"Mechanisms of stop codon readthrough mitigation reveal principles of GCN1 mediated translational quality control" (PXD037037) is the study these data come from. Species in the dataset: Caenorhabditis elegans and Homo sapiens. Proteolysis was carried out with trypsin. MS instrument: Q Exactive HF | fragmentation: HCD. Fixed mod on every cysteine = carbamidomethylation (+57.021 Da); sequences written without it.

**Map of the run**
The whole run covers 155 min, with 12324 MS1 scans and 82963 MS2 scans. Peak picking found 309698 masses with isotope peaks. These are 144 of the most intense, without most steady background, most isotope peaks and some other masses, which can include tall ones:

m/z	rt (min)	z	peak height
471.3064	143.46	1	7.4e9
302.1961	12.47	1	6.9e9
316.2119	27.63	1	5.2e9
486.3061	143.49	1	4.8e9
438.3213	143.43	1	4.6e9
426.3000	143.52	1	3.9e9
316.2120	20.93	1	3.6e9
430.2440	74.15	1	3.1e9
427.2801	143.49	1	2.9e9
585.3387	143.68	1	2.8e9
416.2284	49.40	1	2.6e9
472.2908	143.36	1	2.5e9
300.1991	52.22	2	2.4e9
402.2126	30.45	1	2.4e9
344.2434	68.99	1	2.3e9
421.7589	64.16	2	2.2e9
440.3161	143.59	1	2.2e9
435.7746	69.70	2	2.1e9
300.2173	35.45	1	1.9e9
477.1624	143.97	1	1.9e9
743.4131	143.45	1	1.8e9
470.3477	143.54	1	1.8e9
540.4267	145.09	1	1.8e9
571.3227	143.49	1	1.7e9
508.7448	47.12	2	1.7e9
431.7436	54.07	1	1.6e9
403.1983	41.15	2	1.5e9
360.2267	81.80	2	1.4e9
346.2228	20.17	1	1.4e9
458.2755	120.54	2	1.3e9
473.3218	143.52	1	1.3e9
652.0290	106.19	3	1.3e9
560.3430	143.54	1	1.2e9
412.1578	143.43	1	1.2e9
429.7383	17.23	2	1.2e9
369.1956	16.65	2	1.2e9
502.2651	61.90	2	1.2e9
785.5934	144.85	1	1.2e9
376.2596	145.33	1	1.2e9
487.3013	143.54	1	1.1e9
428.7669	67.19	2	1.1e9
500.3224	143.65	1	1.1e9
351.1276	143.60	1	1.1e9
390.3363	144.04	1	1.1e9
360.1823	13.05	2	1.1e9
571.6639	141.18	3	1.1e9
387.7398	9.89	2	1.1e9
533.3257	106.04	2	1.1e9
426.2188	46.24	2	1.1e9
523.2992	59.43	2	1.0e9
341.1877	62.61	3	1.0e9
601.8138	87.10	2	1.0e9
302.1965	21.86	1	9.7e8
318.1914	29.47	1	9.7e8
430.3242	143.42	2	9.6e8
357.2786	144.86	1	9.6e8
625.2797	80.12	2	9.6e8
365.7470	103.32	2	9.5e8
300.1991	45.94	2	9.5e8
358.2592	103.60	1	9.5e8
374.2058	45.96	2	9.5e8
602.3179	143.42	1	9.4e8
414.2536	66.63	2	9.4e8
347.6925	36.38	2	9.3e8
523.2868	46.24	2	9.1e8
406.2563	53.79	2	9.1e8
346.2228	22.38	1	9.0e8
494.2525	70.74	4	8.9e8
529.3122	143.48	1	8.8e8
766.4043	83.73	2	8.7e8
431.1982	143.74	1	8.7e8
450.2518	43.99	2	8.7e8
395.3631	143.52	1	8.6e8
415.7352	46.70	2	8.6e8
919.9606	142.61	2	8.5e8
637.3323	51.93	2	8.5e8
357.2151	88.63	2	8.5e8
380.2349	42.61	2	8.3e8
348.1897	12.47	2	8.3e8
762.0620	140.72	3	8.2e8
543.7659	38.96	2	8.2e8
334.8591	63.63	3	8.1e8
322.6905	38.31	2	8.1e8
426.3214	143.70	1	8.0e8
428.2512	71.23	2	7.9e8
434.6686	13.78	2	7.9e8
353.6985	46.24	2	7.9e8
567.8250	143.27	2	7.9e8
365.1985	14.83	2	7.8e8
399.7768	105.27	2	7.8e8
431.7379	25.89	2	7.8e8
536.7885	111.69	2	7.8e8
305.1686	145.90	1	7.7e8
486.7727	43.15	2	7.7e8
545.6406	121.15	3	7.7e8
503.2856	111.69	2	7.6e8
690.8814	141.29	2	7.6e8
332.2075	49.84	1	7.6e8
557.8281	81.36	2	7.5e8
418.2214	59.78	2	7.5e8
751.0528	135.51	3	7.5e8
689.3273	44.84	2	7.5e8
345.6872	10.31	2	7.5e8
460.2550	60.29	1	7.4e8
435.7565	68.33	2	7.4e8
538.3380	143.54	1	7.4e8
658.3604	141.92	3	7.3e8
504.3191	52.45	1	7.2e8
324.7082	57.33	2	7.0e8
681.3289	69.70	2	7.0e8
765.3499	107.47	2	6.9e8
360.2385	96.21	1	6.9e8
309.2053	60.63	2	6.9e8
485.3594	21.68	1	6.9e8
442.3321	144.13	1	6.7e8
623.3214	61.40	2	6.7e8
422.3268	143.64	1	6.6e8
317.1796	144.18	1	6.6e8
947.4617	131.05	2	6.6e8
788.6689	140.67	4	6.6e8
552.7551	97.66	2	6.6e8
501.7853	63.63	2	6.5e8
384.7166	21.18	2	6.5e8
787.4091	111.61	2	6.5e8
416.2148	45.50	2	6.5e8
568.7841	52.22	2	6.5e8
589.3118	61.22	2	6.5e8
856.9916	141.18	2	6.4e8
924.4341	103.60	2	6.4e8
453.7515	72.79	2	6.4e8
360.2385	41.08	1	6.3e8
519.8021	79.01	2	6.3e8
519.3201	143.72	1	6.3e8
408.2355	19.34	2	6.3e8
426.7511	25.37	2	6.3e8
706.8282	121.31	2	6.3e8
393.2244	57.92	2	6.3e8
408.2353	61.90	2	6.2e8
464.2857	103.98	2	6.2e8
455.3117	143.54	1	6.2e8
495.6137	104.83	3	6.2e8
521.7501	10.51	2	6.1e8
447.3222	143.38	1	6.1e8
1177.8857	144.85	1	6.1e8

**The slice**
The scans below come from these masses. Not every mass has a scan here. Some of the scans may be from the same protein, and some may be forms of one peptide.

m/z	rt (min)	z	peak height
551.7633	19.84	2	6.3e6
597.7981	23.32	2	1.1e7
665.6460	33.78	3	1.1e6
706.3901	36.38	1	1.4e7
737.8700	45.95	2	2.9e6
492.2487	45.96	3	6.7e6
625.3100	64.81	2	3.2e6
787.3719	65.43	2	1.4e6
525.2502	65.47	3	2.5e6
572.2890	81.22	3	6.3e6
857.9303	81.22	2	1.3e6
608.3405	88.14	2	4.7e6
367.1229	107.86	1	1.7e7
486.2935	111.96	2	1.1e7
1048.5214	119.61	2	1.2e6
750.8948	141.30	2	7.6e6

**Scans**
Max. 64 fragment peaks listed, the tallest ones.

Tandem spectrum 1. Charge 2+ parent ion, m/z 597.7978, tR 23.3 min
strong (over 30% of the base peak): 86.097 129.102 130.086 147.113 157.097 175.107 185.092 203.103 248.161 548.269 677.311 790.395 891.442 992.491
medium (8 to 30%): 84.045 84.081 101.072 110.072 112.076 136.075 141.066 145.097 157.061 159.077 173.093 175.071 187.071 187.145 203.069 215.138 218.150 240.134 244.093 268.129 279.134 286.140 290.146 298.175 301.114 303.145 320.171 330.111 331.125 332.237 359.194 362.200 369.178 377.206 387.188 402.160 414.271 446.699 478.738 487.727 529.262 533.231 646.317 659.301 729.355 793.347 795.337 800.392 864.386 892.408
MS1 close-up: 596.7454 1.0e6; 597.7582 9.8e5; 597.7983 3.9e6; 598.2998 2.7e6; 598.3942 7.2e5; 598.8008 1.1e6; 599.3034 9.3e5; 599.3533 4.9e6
Putative peptide: TTTTLEGNETK
Confidence: very high
Alternative assignments: none
Protein: Spectrin beta chain (sma-1, G5EFW3)
Ion assignments:
- 147.113: y1
- 248.161: y2
- 377.206: y3
- 548.269: y5
- 677.311: y6
- 790.395: y7
- 891.442: y8
- 992.491: y9
- 203.103: b2
- 129.102: y1-H2O
- 130.086: y1-NH3
- 359.194: y3-H2O
- 659.301: y6-H2O
- 185.092: b2-H2O
- 286.140: b3-H2O
- 387.188: b4-H2O
- 175.107: a2
- 159.077: internal-EG-CO
- 187.071: internal-EG
- 187.145: internal-TL-CO
- 215.138: internal-TL
- 244.093: internal-NE
- 301.114: internal-EGN
- 402.160: internal-GNET
- 84.045: immonium E-H2O
- 84.081: immonium K-NH3
- 86.097: immonium L/I

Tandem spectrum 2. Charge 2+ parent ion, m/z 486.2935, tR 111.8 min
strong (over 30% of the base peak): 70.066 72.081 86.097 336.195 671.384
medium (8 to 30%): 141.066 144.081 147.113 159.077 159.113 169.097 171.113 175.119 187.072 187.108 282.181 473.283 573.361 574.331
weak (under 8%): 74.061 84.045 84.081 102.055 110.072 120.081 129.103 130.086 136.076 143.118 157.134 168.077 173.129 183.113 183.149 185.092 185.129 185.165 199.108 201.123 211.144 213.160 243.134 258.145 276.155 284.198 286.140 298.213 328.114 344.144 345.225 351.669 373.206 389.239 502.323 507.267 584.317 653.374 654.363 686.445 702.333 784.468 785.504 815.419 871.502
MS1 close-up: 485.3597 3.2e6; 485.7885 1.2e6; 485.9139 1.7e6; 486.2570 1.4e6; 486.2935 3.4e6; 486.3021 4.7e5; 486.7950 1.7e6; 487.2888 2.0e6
Putative peptide: GEVLALLEK
Confidence: very high
Alternative assignments: none
Protein: Spectrin beta chain (sma-1, G5EFW3)
Ion assignments:
- 147.113: y1
- 276.155: y2
- 389.239: y3
- 502.323: y4
- 573.361: y5
- 686.445: y6
- 187.072: b2
- 286.140: b3
- 129.103: y1-H2O
- 130.086: y1-NH3
- 159.077: a2
- 258.145: a3
- 284.198: internal-VLA
- 298.213: internal-LAL
- 72.081: immonium V
- 84.045: immonium E-H2O
- 84.081: immonium K-NH3
- 86.097: immonium L/I
- 102.055: immonium E

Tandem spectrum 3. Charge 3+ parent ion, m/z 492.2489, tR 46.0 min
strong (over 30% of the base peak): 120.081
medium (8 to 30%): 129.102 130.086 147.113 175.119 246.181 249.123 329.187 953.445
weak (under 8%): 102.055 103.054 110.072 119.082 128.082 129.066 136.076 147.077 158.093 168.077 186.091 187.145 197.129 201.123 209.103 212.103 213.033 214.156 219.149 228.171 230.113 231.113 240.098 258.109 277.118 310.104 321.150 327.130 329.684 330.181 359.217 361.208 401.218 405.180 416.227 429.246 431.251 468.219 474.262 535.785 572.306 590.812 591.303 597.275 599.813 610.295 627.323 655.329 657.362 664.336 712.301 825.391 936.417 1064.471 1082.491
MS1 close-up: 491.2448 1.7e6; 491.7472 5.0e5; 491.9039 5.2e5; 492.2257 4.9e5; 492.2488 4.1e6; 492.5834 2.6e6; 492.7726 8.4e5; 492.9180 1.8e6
Putative peptide: FEQLDRNPNDVK
Confidence: very high
Alternative assignments: none
Protein: Spectrin beta chain (sma-1, G5EFW3)
Ion assignments:
- 147.113: y1
- 246.181: y2
- 361.208: y3
- 572.306: y5
- 535.785: y9^2
- 599.813: y10^2
- 664.336: y11^2
- 277.118: b2
- 405.180: b3
- 129.102: y1-H2O
- 130.086: y1-NH3
- 228.171: y2-H2O
- 590.812: y10-H2O^2
- 591.303: y10-NH3^2
- 655.329: y11-H2O^2
- 249.123: a2
- 212.103: internal-NP
- 230.113: internal-EQ-CO
- 240.098: internal-EQ-H2O
- 258.109: internal-EQ
- 327.130: internal-PND
- 102.055: immonium E
- 120.081: immonium F

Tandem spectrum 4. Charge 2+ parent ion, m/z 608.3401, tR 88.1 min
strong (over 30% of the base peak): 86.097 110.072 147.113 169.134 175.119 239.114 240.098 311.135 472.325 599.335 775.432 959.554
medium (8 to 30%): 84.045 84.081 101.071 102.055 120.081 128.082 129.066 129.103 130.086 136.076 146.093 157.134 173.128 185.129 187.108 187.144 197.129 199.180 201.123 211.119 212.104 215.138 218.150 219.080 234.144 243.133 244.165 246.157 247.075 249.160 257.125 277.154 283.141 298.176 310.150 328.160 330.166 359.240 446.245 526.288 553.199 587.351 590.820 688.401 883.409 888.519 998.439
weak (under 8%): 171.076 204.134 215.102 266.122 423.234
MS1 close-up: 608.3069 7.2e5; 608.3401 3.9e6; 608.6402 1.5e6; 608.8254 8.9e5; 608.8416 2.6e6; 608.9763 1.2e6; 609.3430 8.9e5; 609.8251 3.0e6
Putative peptide: QQAISTDILAR
Confidence: very high
Alternative assignments: none
Protein: Spectrin beta chain (sma-1, G5EFW3)
Ion assignments:
- 175.119: y1
- 246.157: y2
- 359.240: y3
- 472.325: y4
- 587.351: y5
- 688.401: y6
- 775.432: y7
- 888.519: y8
- 959.554: y9
- 257.125: b2
- 328.160: b3
- 239.114: b2-H2O
- 240.098: b2-NH3
- 310.150: b3-H2O
- 311.135: b3-NH3
- 423.234: b4-H2O
- 101.071: a1
- 599.335: prec-H2O^2
- 157.134: internal-AI-CO
- 173.128: internal-IS-CO
- 185.129: internal-AI
- 201.123: internal-IS
- 330.166: internal-TDI
- 84.045: immonium Q-NH3
- 86.097: immonium L/I

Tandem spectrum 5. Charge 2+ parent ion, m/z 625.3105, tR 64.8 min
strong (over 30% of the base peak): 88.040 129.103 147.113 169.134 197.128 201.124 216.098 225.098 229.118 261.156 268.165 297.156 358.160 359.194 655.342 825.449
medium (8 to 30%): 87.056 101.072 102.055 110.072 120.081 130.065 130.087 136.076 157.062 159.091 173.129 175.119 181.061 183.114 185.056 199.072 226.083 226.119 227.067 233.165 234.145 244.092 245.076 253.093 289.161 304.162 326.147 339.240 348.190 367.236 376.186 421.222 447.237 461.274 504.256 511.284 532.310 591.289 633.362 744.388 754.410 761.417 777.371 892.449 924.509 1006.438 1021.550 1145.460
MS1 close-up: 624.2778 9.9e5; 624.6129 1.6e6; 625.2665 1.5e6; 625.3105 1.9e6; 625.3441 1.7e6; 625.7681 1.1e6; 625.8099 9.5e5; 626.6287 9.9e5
Putative peptide: LDEMQTALNSK
Confidence: very high
Alternative assignments: none
Protein: Spectrin beta chain (sma-1, G5EFW3)
Ion assignments:
- 147.113: y1
- 234.145: y2
- 348.190: y3
- 461.274: y4
- 532.310: y5
- 633.362: y6
- 761.417: y7
- 892.449: y8
- 229.118: b2
- 358.160: b3
- 129.103: y1-H2O
- 130.087: y1-NH3
- 744.388: y7-NH3
- 201.124: a2
- 87.056: immonium N
- 88.040: immonium D
- 101.072: immonium Q
- 102.055: immonium E
Looks chimeric with: NEDNWSGWNK, charge 2, m/z 625.27; its peaks: b2 244.092, y2 261.156, y3 447.237, y4 504.256, y5 591.289, y6 777.371, y8 1006.438

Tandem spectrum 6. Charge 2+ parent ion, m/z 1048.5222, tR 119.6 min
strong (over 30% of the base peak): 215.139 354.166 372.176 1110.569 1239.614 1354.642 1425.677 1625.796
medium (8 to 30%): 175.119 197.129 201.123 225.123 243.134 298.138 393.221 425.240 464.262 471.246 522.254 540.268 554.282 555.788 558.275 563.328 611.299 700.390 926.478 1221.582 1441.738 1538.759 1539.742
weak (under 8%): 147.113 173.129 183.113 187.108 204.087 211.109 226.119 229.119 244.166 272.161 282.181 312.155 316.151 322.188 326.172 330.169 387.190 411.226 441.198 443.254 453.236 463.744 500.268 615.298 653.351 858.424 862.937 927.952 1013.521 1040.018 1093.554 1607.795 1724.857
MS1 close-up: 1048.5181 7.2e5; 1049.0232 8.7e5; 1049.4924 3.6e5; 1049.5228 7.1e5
Putative peptide: EIEVSLADEPSPEHVAAFR
Confidence: very high
Alternative assignments: none
Protein: Spectrin beta chain (sma-1, G5EFW3)
Ion assignments:
- 175.119: y1
- 322.188: y2
- 393.221: y3
- 464.262: y4
- 563.328: y5
- 700.390: y6
- 926.478: y8
- 1013.521: y9
- 1110.569: y10
- 555.788: y10^2
- 1239.614: y11
- 1354.642: y12
- 1425.677: y13
- 1538.759: y14
- 1625.796: y15
- 1724.857: y16
- 862.937: y16^2
- 243.134: b2
- 372.176: b3
- 471.246: b4
- 558.275: b5
- 1093.554: y10-NH3
- 611.299: y11-H2O^2
- 1607.795: y15-H2O
- 225.123: b2-H2O
- 354.166: b3-H2O
- 453.236: b4-H2O
- 540.268: b5-H2O
- 653.351: b6-H2O
- 215.139: a2
- 443.254: a4
- 1040.018: prec-NH3^2
- 173.129: internal-SL-CO
- 183.113: internal-SL-H2O
- 187.108: internal-VS
- 201.123: internal-SL
- 211.109: internal-EV-H2O
- 229.119: internal-EV
- 272.161: internal-SLA
- 298.138: internal-EVS-H2O
- 316.151: internal-EVS
- 387.190: internal-SLAD

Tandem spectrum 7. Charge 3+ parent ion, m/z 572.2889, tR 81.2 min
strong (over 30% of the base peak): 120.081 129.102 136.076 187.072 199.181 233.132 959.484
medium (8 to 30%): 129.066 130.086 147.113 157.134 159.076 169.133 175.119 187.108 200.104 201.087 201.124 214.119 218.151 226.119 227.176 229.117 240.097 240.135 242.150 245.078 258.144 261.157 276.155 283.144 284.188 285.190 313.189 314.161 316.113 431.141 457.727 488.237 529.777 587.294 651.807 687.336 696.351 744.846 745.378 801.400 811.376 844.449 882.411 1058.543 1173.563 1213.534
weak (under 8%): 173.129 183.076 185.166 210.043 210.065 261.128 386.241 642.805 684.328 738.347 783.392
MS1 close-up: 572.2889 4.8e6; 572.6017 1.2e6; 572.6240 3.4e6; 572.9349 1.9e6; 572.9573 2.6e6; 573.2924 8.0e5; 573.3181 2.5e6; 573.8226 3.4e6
Putative peptide: LLDAEDVDVTRPDEK
Confidence: very high
Alternative assignments: none
Protein: Spectrin beta chain (sma-1, G5EFW3)
Ion assignments:
- 147.113: y1
- 276.155: y2
- 488.237: y4
- 745.378: y6
- 844.449: y7
- 959.484: y8
- 1058.543: y9
- 529.777: y9^2
- 1173.563: y10
- 587.294: y10^2
- 651.807: y11^2
- 687.336: y12^2
- 744.846: y13^2
- 801.400: y14^2
- 227.176: b2
- 129.102: y1-H2O
- 130.086: y1-NH3
- 258.144: y2-H2O
- 314.161: y5-NH3^2
- 642.805: y11-H2O^2
- 199.181: a2
- 316.113: internal-DAE
- 431.141: internal-DAED

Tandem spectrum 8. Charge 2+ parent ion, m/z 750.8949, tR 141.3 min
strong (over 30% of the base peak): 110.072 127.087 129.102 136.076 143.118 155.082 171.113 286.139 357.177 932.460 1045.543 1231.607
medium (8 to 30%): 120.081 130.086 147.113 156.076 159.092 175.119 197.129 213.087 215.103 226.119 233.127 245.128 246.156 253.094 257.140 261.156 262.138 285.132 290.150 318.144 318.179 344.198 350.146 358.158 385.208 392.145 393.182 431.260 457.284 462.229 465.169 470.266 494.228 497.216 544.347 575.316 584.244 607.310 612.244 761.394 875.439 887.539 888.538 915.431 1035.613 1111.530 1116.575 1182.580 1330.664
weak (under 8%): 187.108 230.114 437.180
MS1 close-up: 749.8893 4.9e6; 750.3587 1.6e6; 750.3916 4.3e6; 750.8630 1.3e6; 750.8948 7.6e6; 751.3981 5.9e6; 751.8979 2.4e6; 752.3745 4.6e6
Putative peptide: VAVDALGNWLSEAR
Confidence: very high
Alternative assignments: none
Protein: Spectrin beta chain (sma-1, G5EFW3)
Ion assignments:
- 175.119: y1
- 246.156: y2
- 462.229: y4
- 575.316: y5
- 761.394: y6
- 875.439: y7
- 932.460: y8
- 1045.543: y9
- 1116.575: y10
- 1231.607: y11
- 1330.664: y12
- 171.113: b2
- 385.208: b4
- 915.431: y8-NH3
- 143.118: a2
- 286.139: internal-AVD
- 357.177: internal-AVDA
- 159.092: immonium W

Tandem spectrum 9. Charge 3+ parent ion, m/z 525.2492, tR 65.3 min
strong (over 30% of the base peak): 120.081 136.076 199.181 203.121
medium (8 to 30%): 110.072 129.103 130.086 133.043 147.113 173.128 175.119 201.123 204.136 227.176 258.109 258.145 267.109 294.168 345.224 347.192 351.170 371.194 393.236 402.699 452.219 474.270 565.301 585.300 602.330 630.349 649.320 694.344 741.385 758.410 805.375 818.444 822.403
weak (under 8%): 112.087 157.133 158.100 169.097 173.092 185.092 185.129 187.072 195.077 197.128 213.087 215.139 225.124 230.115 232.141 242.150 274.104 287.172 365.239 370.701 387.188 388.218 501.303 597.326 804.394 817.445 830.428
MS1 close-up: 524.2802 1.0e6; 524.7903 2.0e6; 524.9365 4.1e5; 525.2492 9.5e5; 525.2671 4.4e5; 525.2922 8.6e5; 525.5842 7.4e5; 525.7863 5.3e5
Putative peptide: KYEVEYCQELGR
Confidence: high
Alternative assignments: none
Protein: Spectrin beta chain (sma-1, G5EFW3)
Ion assignments:
- 175.119: y1
- 232.141: y2
- 345.224: y3
- 474.270: y4
- 602.330: y5
- 649.320: b5
- 585.300: y5-NH3
- 112.087: immonium R-NH3
- 133.043: immonium C(cam)
- 136.076: immonium Y
Looks chimeric with: LIQELTM(ox)GK, charge 2, m/z 524.79; its peaks: y1 147.113, y2 204.136, b2 227.176, y3 351.170, y4 452.219, y5 565.301, y6 694.344, y7 822.403

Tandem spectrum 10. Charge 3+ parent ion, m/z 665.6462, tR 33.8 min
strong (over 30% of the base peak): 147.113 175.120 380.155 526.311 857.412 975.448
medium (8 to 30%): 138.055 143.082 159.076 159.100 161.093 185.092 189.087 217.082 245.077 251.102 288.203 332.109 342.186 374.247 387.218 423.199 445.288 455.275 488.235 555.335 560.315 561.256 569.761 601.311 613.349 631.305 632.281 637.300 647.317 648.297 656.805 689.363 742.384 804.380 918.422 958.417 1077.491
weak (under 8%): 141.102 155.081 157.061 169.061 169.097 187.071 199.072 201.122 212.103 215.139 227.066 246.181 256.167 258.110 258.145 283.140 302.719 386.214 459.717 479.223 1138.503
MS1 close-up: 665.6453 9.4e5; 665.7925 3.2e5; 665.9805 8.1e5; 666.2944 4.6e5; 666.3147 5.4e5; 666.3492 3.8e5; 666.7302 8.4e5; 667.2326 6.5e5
Putative peptide: RNALASEDYGNDEDAARK
Confidence: very high
Alternative assignments: none
Protein: Spectrin beta chain (sma-1, G5EFW3)
Ion assignments:
- 147.113: y1
- 374.247: y3
- 445.288: y4
- 560.315: y5
- 689.363: y6
- 804.380: y7
- 918.422: y8
- 459.717: y8^2
- 975.448: y9
- 488.235: y9^2
- 1138.503: y10
- 569.761: y10^2
- 342.186: b3
- 455.275: b4
- 526.311: b5
- 613.349: b6
- 742.384: b7
- 857.412: b8
- 1077.491: b10
- 958.417: y9-NH3
- 479.223: y9-H2O^2
- 561.256: y10-NH3^2
- 143.082: internal-AA
- 159.076: internal-AS
- 187.071: internal-DA
- 189.087: internal-SE-CO
- 199.072: internal-SE-H2O
- 217.082: internal-SE
- 227.066: internal-ED-H2O
- 245.077: internal-ED
- 256.167: internal-ALA
- 258.110: internal-DAA
- 332.109: internal-SED

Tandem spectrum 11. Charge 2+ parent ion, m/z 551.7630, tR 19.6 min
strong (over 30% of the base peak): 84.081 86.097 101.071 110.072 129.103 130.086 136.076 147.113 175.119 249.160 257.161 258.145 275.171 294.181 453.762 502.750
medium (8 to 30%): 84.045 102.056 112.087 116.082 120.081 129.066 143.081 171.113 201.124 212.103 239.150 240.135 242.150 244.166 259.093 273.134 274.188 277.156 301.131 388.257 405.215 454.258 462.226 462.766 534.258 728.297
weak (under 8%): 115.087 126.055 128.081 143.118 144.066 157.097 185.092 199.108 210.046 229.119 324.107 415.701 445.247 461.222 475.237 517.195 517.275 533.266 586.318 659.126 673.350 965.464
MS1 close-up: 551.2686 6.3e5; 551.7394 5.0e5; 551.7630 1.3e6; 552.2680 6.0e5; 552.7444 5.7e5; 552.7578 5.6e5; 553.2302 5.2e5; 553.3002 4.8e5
Putative peptide: HYESPNVEK
Confidence: very high
Alternative assignments: none
Protein: Spectrin beta chain (sma-1, G5EFW3)
Ion assignments:
- 147.113: y1
- 586.318: y5
- 673.350: y6
- 965.464: y8
- 301.131: b2
- 517.195: b4
- 728.297: b6
- 129.103: y1-H2O
- 130.086: y1-NH3
- 258.145: y2-H2O
- 273.134: a2
- 84.045: immonium E-H2O
- 84.081: immonium K-NH3
- 102.056: immonium E
- 110.072: immonium H
- 136.076: immonium Y

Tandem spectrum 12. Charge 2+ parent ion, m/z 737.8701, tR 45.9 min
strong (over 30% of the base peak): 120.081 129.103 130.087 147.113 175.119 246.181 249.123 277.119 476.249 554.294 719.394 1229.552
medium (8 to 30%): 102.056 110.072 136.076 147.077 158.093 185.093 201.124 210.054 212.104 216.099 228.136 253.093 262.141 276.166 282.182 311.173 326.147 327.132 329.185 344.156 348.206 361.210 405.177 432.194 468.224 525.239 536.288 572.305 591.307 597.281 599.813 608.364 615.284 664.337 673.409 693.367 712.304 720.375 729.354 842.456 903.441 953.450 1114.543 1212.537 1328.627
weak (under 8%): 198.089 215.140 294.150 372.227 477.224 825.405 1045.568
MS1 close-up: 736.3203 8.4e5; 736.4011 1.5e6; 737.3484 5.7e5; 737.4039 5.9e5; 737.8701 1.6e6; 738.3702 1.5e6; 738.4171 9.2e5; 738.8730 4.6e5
Same neutral mass as scan 3, at another charge and at about the same time. Shared peaks include that scan's b2, b3, y1, y2, y3, y5, y10^2 and y11^2.
Putative peptide: FEQLDRNPNDVK
Confidence: very high
Alternative assignments: none
Protein: Spectrin beta chain (sma-1, G5EFW3)
Ion assignments:
- 147.113: y1
- 246.181: y2
- 361.210: y3
- 572.305: y5
- 842.456: y7
- 599.813: y10^2
- 664.337: y11^2
- 277.119: b2
- 405.177: b3
- 903.441: b7
- 1114.543: b9
- 1229.552: b10
- 615.284: b10^2
- 1328.627: b11
- 129.103: y1-H2O
- 130.087: y1-NH3
- 554.294: y5-H2O
- 591.307: y10-NH3^2
- 1212.537: b10-NH3
- 249.123: a2
- 729.354: prec-NH3^2
- 212.104: internal-NP
- 326.147: internal-NPN
- 327.132: internal-PND
- 102.056: immonium E
- 120.081: immonium F

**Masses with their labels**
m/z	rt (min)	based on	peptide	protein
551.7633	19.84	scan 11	HYESPNVEK	sma-1
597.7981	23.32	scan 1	TTTTLEGNETK	sma-1
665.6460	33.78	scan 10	RNALASEDYGNDEDAARK	sma-1
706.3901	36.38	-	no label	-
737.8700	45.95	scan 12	FEQLDRNPNDVK	sma-1
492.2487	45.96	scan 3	FEQLDRNPNDVK	sma-1
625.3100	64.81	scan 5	LDEMQTALNSK	sma-1
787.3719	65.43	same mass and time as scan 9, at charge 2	KYEVEYCQELGR	sma-1
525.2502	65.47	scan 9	KYEVEYCQELGR	sma-1
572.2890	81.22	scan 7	LLDAEDVDVTRPDEK	sma-1
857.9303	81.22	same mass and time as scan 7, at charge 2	LLDAEDVDVTRPDEK	sma-1
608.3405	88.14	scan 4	QQAISTDILAR	sma-1
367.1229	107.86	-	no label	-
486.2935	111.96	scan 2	GEVLALLEK	sma-1
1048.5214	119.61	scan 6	EIEVSLADEPSPEHVAAFR	sma-1
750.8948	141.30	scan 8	VAVDALGNWLSEAR	sma-1

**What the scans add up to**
- Scans 1, 2, 3, 4, 5, 6, 7, 8, 9, 10, 11 and 12: 11 peptides of Spectrin beta chain (sma-1, G5EFW3). These scans cover residues 351-365, 565-575, 827-840, 947-955, 995-1005, 1056-1074, 1162-1173, 1292-1303, 1522-1530, 1573-1583 and 1789-1806 of its 4166 residues.